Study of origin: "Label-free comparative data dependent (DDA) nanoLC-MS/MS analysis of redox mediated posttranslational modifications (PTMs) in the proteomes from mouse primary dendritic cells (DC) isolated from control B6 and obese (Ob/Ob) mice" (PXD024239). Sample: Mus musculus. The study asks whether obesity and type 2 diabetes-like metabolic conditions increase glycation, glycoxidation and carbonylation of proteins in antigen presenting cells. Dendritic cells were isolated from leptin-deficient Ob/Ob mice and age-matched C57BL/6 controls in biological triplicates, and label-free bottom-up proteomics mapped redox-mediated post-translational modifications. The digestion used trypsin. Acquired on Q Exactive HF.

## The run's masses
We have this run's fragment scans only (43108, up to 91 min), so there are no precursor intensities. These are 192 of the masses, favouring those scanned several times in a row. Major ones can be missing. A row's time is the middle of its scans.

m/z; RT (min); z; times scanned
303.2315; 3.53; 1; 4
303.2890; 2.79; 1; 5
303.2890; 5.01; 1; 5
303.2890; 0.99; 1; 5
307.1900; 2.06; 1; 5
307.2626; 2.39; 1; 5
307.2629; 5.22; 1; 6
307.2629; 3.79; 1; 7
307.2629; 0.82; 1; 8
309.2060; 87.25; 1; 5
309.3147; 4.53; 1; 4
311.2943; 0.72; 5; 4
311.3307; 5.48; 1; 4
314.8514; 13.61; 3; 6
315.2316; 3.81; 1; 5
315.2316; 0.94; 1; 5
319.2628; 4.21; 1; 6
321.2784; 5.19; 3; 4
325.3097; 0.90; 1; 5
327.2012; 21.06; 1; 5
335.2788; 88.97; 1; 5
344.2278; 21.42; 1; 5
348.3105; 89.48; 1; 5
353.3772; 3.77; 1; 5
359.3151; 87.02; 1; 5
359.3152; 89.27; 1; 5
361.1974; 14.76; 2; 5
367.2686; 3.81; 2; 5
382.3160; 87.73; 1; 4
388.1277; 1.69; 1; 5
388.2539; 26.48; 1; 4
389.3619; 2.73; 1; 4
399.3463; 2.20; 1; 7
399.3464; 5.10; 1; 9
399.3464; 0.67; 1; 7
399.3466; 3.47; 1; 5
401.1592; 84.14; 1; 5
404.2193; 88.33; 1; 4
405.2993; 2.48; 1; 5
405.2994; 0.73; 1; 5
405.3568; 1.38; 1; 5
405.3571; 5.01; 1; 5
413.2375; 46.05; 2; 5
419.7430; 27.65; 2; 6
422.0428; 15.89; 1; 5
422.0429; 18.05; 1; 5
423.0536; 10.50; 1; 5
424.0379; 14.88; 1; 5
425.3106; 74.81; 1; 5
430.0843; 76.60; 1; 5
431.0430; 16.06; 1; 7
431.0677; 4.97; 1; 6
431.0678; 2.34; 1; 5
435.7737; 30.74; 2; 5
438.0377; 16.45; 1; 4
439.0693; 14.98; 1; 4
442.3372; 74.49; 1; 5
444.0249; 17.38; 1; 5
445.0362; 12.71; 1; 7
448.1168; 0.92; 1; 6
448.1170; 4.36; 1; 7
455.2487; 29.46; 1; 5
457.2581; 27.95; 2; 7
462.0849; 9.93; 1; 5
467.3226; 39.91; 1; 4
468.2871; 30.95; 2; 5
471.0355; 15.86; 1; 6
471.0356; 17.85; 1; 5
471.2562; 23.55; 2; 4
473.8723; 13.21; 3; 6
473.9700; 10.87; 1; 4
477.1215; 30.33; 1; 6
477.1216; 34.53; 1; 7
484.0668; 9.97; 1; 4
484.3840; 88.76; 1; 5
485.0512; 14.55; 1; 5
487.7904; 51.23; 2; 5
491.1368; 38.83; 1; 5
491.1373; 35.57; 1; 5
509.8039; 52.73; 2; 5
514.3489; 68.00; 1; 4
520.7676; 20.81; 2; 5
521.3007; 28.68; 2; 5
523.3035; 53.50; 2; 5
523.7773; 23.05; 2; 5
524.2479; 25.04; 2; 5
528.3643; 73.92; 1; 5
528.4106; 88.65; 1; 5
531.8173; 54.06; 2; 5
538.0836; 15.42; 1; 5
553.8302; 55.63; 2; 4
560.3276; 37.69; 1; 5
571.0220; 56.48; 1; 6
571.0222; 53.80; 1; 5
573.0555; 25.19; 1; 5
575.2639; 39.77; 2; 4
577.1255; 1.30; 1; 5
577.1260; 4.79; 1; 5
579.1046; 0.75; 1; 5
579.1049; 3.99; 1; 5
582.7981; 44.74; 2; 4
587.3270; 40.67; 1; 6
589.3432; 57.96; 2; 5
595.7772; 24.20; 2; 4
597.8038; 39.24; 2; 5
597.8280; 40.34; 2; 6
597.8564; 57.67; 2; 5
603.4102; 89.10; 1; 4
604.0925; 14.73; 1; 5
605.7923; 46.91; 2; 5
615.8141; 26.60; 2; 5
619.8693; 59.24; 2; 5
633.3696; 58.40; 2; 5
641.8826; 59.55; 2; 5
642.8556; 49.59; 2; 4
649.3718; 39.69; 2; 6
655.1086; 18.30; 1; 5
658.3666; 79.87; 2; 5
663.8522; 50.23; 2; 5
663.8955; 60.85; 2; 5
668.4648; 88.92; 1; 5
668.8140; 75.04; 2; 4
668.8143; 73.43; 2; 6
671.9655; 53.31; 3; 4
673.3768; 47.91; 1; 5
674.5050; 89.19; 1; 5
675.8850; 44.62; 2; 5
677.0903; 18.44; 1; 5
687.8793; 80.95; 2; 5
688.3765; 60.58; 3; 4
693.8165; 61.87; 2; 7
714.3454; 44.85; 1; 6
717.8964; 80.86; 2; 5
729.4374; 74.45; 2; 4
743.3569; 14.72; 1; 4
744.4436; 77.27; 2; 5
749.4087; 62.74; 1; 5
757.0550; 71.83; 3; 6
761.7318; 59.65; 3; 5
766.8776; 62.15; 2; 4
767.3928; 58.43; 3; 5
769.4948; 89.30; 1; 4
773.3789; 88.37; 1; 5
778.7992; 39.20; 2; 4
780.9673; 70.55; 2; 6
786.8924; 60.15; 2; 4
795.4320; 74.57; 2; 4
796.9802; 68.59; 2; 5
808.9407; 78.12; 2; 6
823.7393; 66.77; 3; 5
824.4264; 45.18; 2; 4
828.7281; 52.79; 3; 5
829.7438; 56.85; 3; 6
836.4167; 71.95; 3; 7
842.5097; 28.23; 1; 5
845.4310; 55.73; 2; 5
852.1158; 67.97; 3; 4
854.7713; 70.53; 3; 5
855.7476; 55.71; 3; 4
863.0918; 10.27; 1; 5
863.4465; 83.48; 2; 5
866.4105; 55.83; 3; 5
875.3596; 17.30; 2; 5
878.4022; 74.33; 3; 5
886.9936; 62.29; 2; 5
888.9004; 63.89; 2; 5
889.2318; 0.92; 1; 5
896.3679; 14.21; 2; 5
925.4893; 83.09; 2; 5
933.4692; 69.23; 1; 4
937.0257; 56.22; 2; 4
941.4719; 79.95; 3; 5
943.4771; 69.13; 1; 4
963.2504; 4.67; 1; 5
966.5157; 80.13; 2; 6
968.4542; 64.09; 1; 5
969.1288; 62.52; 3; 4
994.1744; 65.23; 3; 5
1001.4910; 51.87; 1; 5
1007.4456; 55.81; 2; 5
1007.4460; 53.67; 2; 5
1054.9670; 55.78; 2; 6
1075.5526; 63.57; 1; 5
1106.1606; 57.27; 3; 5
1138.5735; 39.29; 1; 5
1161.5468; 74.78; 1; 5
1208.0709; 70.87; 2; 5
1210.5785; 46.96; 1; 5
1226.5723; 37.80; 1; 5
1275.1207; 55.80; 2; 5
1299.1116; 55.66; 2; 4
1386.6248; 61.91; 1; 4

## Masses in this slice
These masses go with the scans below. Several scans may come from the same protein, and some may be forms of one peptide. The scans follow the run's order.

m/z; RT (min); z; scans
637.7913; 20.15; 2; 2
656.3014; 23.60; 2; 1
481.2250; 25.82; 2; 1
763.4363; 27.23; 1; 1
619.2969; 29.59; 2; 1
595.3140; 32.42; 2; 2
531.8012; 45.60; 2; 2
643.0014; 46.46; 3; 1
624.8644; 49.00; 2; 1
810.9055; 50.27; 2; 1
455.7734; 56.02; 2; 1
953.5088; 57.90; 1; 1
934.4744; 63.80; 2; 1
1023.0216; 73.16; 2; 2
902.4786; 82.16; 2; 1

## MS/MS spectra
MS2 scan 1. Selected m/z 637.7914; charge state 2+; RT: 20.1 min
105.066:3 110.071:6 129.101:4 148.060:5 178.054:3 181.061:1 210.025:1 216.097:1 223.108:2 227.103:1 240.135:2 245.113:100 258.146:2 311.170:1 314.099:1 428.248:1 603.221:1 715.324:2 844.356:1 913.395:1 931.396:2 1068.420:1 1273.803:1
Proposed peptide: KEAVGDDESVPE (very high)
Protein: Serine--tRNA ligase, cytoplasmic (Sars1, P26638)
Fragment matches: 148.060 = y1, 227.103 = y2-H2O, 240.135 = b2-H2O, 245.113 = y2, 258.146 = b2, 311.170 = b3-H2O, 428.248 = b4, 715.324 = b7, 844.356 = b8, 913.395 = b9-H2O, 931.396 = b9

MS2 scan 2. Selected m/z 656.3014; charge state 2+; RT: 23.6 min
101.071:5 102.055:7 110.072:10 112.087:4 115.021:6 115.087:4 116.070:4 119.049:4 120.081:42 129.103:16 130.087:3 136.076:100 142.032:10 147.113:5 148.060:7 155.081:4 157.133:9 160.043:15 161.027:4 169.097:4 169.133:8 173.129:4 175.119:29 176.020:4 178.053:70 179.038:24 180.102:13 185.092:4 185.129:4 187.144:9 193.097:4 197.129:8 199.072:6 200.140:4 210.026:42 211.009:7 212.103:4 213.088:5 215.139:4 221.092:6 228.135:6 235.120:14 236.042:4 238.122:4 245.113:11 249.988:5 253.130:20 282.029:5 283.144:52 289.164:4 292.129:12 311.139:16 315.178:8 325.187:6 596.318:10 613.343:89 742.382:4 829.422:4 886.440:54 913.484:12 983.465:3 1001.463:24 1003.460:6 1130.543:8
Proposed peptide: YFDGSEPVQNR (very high)
Protein: Pre-mRNA-splicing factor SYF1 (Xab2, Q9DCD2)
Fragment matches: 101.071 = immonium Q, 102.055 = immonium E, 112.087 = immonium R-NH3, 120.081 = immonium F, 136.076 = immonium Y, 169.133 = internal PV-CO, 175.119 = y1, 197.129 = internal PV, 200.140 = internal VQ-CO, 228.135 = internal VQ, 283.144 = a2, 289.164 = y2, 311.139 = b2, 325.187 = internal PVQ, 596.318 = y5-NH3, 613.343 = y5, 742.382 = y6, 829.422 = y7, 886.440 = y8, 983.465 = y9-H2O, 1001.463 = y9

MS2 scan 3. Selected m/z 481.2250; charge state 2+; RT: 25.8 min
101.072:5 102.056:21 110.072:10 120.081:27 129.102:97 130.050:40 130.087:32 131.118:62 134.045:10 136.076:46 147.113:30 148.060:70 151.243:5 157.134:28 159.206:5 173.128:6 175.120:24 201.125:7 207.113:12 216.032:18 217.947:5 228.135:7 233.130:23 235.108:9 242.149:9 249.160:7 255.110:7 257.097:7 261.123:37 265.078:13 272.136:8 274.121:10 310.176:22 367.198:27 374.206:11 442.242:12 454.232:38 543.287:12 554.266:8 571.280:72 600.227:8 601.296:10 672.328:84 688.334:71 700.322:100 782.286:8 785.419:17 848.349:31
Proposed peptide: LC[Carbamidomethyl]SFSGYK (very high)
Protein: Large ribosomal subunit protein eL24 (Rpl24, Q8BP67)
Fragment matches: 120.081 = immonium F, 129.102 = y1-H2O, 130.087 = y1-NH3, 136.076 = immonium Y, 147.113 = y1, 274.121 = b2, 310.176 = y2, 367.198 = y3, 454.232 = y4, 601.296 = y5, 688.334 = y6, 848.349 = y7

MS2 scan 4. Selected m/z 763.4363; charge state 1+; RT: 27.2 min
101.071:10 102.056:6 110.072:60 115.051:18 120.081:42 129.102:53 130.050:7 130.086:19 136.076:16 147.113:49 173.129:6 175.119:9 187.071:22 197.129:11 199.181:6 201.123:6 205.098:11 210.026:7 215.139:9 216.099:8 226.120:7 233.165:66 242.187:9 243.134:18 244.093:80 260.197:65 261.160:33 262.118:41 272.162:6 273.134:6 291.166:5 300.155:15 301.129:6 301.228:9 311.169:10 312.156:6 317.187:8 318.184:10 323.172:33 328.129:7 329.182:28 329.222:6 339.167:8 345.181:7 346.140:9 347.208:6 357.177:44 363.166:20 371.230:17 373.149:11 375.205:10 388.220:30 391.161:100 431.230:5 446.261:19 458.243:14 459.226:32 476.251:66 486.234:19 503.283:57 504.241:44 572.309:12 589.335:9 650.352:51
Proposed peptide: IFGGEIK (very high)
Protein: Protein disulfide-isomerase (P4hb, P09103)
Fragment matches: 102.056 = immonium E, 120.081 = immonium F, 129.102 = y1-H2O, 147.113 = y1, 233.165 = a2, 242.187 = y2-H2O, 244.093 = internal GGE, 260.197 = y2, 261.160 = b2, 262.118 = internal FGG, 300.155 = internal GEI, 318.184 = b3, 347.208 = a4, 357.177 = internal GGEI, 371.230 = y3-H2O, 375.205 = b4, 391.161 = internal FGGE, 446.261 = y4, 476.251 = a5, 486.234 = b5-H2O, 503.283 = y5, 504.241 = b5, 650.352 = y6

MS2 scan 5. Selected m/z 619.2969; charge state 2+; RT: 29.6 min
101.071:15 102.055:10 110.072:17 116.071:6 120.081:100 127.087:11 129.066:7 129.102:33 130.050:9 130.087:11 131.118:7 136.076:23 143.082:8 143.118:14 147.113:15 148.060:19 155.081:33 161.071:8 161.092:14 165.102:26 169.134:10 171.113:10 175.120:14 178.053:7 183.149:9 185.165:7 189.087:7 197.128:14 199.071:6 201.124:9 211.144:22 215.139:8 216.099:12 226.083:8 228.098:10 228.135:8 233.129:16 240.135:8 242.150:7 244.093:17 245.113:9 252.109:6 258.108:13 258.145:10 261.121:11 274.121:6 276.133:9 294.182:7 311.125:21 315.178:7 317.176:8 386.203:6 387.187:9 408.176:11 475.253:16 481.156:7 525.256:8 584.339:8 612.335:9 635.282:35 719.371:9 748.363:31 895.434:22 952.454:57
Proposed peptide: TSPGFLC[Carbamidomethyl]AQEK (very high)
Protein: T-cell surface glycoprotein CD5 (Cd5, P13379)
Fragment matches: 101.071 = immonium Q, 102.055 = immonium E, 120.081 = immonium F, 129.102 = y1-H2O, 130.087 = y1-NH3, 147.113 = y1, 161.092 = a2, 189.087 = b2, 258.145 = a3, 386.203 = y3-H2O, 387.187 = y3-NH3, 475.253 = y4, 525.256 = y9++, 635.282 = y5, 748.363 = y6, 895.434 = y7, 952.454 = y8

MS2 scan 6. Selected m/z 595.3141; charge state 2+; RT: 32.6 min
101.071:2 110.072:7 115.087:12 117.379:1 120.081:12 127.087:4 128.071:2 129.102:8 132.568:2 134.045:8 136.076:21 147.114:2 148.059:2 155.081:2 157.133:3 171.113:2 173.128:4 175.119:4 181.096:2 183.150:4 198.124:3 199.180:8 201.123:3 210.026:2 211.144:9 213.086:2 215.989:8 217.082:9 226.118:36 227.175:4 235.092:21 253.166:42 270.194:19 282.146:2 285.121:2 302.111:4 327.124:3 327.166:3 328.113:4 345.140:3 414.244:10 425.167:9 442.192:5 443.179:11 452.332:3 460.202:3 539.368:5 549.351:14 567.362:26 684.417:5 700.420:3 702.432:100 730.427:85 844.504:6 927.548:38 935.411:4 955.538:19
Proposed peptide: LRPLSYPQTD (very high)
Protein: Cell division control protein 42 homolog (Cdc42, P60766) (or a close relative)
Fragment matches: 101.071 = immonium Q, 134.045 = y1, 136.076 = immonium Y, 173.128 = internal LS-CO, 183.150 = internal PL-CO, 198.124 = internal PQ-CO, 201.123 = internal LS, 211.144 = internal PL, 217.082 = y2-H2O, 226.118 = internal PQ, 235.092 = y2, 253.166 = b2-NH3, 270.194 = b2, 327.166 = internal PQT, 345.140 = y3-H2O, 414.244 = b7++, 442.192 = y4-H2O, 443.179 = y4-NH3, 460.202 = y4, 539.368 = a5, 549.351 = b5-H2O, 567.362 = b5, 702.432 = a6, 730.427 = b6, 927.548 = a8, 955.538 = b8

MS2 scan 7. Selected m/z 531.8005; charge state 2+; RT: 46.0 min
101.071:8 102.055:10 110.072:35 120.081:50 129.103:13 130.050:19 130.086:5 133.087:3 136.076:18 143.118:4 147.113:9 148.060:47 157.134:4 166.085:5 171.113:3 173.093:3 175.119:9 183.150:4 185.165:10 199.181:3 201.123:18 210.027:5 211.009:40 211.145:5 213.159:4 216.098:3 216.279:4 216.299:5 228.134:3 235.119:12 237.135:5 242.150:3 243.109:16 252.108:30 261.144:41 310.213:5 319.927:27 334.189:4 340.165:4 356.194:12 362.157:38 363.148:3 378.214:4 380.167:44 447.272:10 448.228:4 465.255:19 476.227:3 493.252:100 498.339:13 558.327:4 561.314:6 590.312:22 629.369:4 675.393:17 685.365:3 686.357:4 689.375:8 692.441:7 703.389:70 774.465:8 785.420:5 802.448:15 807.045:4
Proposed peptide: HNQLPLVIE (very high)
Protein: Protein disulfide-isomerase (P4hb, P09103)
Fragment matches: 101.071 = immonium Q, 102.055 = immonium E, 110.072 = immonium H, 130.050 = y1-H2O, 148.060 = y1, 183.150 = internal LP-CO, 185.165 = internal LV-CO, 211.145 = internal LP, 213.159 = internal LV, 242.150 = internal QL, 243.109 = internal NQ, 252.108 = b2, 261.144 = y2, 310.213 = internal PLV, 356.194 = internal NQL, 362.157 = b3-H2O, 380.167 = b3, 465.255 = a4, 476.227 = b4-NH3, 493.252 = b4, 675.393 = a6, 686.357 = b6-NH3, 703.389 = b6

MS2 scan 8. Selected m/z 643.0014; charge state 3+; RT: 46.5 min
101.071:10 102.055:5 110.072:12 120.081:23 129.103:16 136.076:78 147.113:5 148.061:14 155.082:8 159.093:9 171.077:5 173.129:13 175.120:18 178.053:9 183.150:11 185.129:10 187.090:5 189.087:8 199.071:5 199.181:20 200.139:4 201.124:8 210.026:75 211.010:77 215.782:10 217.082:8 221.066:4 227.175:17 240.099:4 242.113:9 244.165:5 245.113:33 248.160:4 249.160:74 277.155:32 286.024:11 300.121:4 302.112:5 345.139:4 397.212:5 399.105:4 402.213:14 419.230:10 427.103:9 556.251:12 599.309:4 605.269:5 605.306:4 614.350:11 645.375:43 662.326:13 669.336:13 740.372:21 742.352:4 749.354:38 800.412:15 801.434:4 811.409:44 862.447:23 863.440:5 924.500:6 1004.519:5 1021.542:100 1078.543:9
Proposed peptide: YLIATSEQPIAALHRDE (very high)
Protein: Serine--tRNA ligase, cytoplasmic (Sars1, P26638)
Fragment matches: 101.071 = immonium Q, 102.055 = immonium E, 110.072 = immonium H, 136.076 = immonium Y, 148.061 = y1, 249.160 = a2, 277.155 = b2, 345.139 = internal SEQ, 556.251 = y4, 669.336 = y5, 740.372 = y6, 811.409 = y7, 924.500 = y8, 1004.519 = y9-NH3, 1021.542 = y9

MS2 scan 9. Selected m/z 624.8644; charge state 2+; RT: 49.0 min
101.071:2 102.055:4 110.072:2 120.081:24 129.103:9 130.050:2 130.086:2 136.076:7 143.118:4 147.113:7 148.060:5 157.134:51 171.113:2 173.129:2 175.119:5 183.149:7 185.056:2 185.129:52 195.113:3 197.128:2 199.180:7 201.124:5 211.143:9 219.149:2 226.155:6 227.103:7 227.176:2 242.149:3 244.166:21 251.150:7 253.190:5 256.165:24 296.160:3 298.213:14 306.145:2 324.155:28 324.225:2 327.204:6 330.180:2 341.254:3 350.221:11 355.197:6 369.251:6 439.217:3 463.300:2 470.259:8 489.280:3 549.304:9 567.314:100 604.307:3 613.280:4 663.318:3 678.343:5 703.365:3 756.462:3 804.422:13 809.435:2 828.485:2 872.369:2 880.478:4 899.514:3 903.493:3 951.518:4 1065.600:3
Proposed peptide: AILAALEPPEPK (very high)
Protein: Cell division control protein 42 homolog (Cdc42, P60766)
Fragment matches: 102.055 = immonium E, 129.103 = y1-H2O, 130.086 = y1-NH3, 147.113 = y1, 157.134 = a2, 185.129 = b2, 195.113 = internal PP, 199.180 = internal IL-CO, 226.155 = y2-H2O, 227.103 = internal EP, 227.176 = internal IL, 244.166 = y2, 256.165 = internal LAA, 298.213 = b3, 306.145 = internal EPP-H2O, 324.155 = internal EPP, 341.254 = a4, 355.197 = y3-H2O, 369.251 = b4, 470.259 = y4, 549.304 = y5-H2O, 567.314 = y5, 678.343 = y6-H2O, 809.435 = y7, 880.478 = y8, 951.518 = y9

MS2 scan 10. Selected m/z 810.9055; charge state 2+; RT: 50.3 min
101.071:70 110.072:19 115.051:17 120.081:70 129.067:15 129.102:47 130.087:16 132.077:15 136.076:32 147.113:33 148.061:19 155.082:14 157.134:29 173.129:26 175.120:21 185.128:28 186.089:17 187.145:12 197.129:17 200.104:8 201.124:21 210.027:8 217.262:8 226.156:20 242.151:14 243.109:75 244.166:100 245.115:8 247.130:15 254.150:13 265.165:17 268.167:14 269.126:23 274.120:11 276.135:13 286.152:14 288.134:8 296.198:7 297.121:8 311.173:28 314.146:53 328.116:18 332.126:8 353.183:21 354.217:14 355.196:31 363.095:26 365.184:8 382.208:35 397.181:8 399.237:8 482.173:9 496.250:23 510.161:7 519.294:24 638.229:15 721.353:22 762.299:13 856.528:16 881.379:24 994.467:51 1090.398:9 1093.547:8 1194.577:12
Proposed peptide: GGQALTVIC[Carbamidomethyl]SDFQPK (very high)
Protein: T-cell surface glycoprotein CD5 (Cd5, P13379)
Fragment matches: 101.071 = immonium Q, 115.051 = b2, 120.081 = immonium F, 129.102 = y1-H2O, 130.087 = y1-NH3, 147.113 = y1, 226.156 = y2-H2O, 243.109 = b3, 244.166 = y2, 286.152 = a4, 297.121 = b4-NH3, 314.146 = b4, 354.217 = y3-H2O, 355.196 = y3-NH3, 363.095 = internal C[Carbamidomethyl]SD, 519.294 = y4, 721.353 = y6, 881.379 = y7, 994.467 = y8, 1194.577 = y10

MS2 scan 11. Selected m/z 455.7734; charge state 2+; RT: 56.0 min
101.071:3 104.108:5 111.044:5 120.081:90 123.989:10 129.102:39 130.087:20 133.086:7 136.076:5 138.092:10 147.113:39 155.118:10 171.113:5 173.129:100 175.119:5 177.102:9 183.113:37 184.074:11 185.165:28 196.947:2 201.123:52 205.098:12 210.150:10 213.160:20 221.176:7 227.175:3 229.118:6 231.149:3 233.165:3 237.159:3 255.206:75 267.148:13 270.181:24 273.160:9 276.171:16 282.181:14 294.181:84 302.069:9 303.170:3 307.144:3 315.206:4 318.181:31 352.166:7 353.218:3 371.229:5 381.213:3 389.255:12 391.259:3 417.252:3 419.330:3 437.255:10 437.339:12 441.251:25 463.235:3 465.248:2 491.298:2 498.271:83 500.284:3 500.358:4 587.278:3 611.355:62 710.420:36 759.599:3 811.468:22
Proposed peptide: VTVIGFFK (very high)
Protein: Protein disulfide-isomerase (P4hb, P09103)
Fragment matches: 120.081 = immonium F, 129.102 = y1-H2O, 130.087 = y1-NH3, 147.113 = y1, 171.113 = internal IG, 173.129 = a2, 177.102 = internal GF-CO, 183.113 = b2-H2O, 185.165 = internal VI-CO, 201.123 = b2, 205.098 = internal GF, 213.160 = internal VI, 270.181 = internal VIG, 276.171 = y2-H2O, 282.181 = b3-H2O, 294.181 = y2, 318.181 = internal IGF, 352.166 = internal GFF, 371.229 = internal TVIG, 417.252 = internal VIGF, 441.251 = y3, 465.248 = internal IGFF, 498.271 = y4, 611.355 = y5, 710.420 = y6, 811.468 = y7

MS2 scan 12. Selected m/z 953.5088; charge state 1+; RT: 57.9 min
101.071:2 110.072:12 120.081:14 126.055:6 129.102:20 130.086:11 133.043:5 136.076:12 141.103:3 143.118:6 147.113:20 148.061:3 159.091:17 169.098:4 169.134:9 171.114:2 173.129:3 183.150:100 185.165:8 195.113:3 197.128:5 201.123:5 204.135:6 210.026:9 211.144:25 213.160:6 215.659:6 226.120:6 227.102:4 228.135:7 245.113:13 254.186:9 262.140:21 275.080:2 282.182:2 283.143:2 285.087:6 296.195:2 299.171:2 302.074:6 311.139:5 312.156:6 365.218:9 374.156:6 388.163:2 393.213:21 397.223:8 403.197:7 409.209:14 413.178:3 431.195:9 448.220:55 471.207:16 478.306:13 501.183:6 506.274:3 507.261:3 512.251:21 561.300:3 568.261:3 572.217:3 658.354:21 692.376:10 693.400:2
Proposed peptide: [Gln->pyro-Glu]-QLAPIWDK (very high)
Protein: Protein disulfide-isomerase (P4hb, P09103)
Fragment matches: 101.071 = immonium Q, 129.102 = y1-H2O, 147.113 = y1, 159.091 = immonium W, 197.128 = a2, 262.140 = y2, 282.182 = internal LAP, 365.218 = a4, 393.213 = b4, 397.223 = internal PIW, 448.220 = y3, 512.251 = internal PIWD, 561.300 = y4, 658.354 = y5, 692.376 = b6

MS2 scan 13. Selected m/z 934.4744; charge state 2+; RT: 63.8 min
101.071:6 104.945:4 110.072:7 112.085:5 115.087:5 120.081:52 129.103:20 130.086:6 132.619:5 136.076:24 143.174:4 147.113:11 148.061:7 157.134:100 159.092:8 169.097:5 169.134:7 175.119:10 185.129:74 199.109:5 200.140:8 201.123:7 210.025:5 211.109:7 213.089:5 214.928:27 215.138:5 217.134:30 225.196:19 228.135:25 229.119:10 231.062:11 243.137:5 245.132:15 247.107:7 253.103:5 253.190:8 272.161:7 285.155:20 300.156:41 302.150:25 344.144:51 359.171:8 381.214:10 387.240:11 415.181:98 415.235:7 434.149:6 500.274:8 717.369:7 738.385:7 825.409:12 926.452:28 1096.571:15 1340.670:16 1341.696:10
Proposed peptide: AIDDIPFGITSNSGVFSK (very high)
Protein: Protein disulfide-isomerase (P4hb, P09103)
Fragment matches: 120.081 = immonium F, 129.103 = y1-H2O, 130.086 = y1-NH3, 147.113 = y1, 157.134 = a2, 185.129 = b2, 201.123 = internal ID-CO, 215.138 = internal IT, 229.119 = internal ID, 231.062 = internal DD, 272.161 = a3, 300.156 = b3, 302.150 = internal PFG, 344.144 = internal IDD, 381.214 = y3, 415.181 = b4, 415.235 = internal IPFG, 738.385 = y7, 825.409 = y8, 926.452 = y9, 1096.571 = y11, 1340.670 = y13

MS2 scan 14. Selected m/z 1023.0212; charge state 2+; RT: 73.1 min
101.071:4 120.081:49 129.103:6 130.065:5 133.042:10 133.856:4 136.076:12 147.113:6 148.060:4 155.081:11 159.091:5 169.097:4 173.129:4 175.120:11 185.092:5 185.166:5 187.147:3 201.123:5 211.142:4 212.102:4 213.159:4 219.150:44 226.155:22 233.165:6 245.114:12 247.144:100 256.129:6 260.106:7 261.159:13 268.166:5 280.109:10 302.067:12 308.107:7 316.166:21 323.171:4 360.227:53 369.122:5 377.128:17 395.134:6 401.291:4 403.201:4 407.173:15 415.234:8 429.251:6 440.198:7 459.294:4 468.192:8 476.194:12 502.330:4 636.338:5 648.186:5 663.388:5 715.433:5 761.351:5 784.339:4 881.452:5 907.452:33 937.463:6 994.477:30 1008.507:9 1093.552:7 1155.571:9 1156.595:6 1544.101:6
Proposed peptide: VFLVC[Carbamidomethyl]FSVVSPSSFENVK (moderate)
Protein: Cell division control protein 42 homolog (Cdc42, P60766), if the peptide is right
Fragment matches: 120.081 = immonium F, 129.103 = y1-H2O, 133.042 = immonium C(cam), 147.113 = y1, 185.092 = internal SP, 185.166 = internal LV-CO, 213.159 = internal LV, 219.150 = a2, 233.165 = internal FL-CO, 247.144 = b2, 260.106 = internal VC[Carbamidomethyl], 261.159 = internal FL, 280.109 = internal C[Carbamidomethyl]F-CO, 308.107 = internal C[Carbamidomethyl]F, 360.227 = b3, 407.173 = internal VC[Carbamidomethyl]F, 459.294 = b4, 636.338 = y5, 907.452 = y8, 994.477 = y9, 1093.552 = y10

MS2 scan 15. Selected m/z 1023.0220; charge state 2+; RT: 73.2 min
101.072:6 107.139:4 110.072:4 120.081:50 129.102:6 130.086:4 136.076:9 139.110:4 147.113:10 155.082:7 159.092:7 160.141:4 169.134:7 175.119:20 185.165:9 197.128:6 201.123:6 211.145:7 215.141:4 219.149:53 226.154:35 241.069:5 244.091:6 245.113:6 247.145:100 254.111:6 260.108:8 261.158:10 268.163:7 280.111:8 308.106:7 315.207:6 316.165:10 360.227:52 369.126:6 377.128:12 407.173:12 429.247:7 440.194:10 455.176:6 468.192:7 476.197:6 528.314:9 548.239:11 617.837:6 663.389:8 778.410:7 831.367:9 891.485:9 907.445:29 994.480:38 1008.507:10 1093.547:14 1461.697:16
Proposed peptide: VFLVC[Carbamidomethyl]FSVVSPSSFENVK (moderate)
Protein: Cell division control protein 42 homolog (Cdc42, P60766), if the peptide is right
Fragment matches: 120.081 = immonium F, 129.102 = y1-H2O, 130.086 = y1-NH3, 147.113 = y1, 219.149 = a2, 244.091 = internal EN, 247.145 = b2, 261.158 = internal FL, 280.111 = internal C[Carbamidomethyl]F-CO, 308.106 = internal C[Carbamidomethyl]F, 360.227 = b3, 407.173 = internal VC[Carbamidomethyl]F, 907.445 = y8, 994.480 = y9, 1093.547 = y10

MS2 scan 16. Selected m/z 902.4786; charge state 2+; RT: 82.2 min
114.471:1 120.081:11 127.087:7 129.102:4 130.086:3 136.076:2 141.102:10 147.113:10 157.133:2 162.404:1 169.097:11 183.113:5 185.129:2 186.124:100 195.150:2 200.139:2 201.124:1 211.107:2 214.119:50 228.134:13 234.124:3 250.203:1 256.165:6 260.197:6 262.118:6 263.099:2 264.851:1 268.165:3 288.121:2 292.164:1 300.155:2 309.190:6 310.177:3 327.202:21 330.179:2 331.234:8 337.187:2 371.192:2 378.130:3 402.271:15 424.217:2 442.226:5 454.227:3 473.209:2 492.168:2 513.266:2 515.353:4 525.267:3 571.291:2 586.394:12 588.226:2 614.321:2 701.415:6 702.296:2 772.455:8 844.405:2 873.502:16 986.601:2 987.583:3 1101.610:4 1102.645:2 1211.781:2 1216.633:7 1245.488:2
Proposed peptide: NVLNFDDLTADALAALK (very high)
Protein: Serine--tRNA ligase, cytoplasmic (Sars1, P26638)
Fragment matches: 120.081 = immonium F, 129.102 = y1-H2O, 130.086 = y1-NH3, 147.113 = y1, 157.133 = internal AL-CO, 185.129 = internal AL, 186.124 = a2, 200.139 = internal LN-CO, 214.119 = b2, 228.134 = internal LN, 234.124 = internal NF-CO, 256.165 = internal ALA, 260.197 = y2, 262.118 = internal NF, 288.121 = internal TAD, 300.155 = internal DAL, 309.190 = b3-H2O, 310.177 = b3-NH3, 327.202 = b3, 331.234 = y3, 371.192 = internal ADAL, 378.130 = internal FDD, 402.271 = y4, 424.217 = b4-NH3, 515.353 = y5, 571.291 = b5-NH3, 586.394 = y6, 701.415 = y7, 772.455 = y8, 873.502 = y9, 1101.610 = y11, 1216.633 = y12

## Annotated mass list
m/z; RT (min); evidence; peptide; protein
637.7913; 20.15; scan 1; KEAVGDDESVPE; Sars1
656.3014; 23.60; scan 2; YFDGSEPVQNR; Xab2
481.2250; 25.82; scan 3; LC[Carbamidomethyl]SFSGYK; Rpl24
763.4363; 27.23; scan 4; IFGGEIK; P4hb
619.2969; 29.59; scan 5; TSPGFLC[Carbamidomethyl]AQEK; Cd5
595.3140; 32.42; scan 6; LRPLSYPQTD; Cdc42 (or a close relative)
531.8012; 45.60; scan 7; HNQLPLVIE; P4hb
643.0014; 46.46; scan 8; YLIATSEQPIAALHRDE; Sars1
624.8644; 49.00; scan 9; AILAALEPPEPK; Cdc42
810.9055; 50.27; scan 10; GGQALTVIC[Carbamidomethyl]SDFQPK; Cd5
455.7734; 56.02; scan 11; VTVIGFFK; P4hb
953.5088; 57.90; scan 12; [Gln->pyro-Glu]-QLAPIWDK; P4hb
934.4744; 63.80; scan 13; AIDDIPFGITSNSGVFSK; P4hb
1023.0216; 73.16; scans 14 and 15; VFLVC[Carbamidomethyl]FSVVSPSSFENVK (uncertain); Cdc42, if the peptide is right
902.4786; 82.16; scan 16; NVLNFDDLTADALAALK; Sars1

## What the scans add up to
- Scans 1, 8 and 16: 3 peptides of Serine--tRNA ligase, cytoplasmic (Sars1, P26638). These scans cover residues 71-99 and 267-283 of its 512 residues.
- Scans 4, 7, 11, 12 and 13: 5 peptides of Protein disulfide-isomerase (P4hb, P09103). These scans cover residues 157-164, 180-197, 233-241, 250-256 and 404-411 of its 509 residues.
- Scans 5 and 10: 2 peptides of T-cell surface glycoprotein CD5 (Cd5, P13379). These scans cover residues 259-273 and 335-345 of its 494 residues.
- Scans 6 and 9: 2 peptides of Cell division control protein 42 homolog (Cdc42, P60766). These scans cover residues 67-76 and 172-183 of its 191 residues. 1 of the peptides could also come from a close relative. Scans 14 and 15 may belong here too.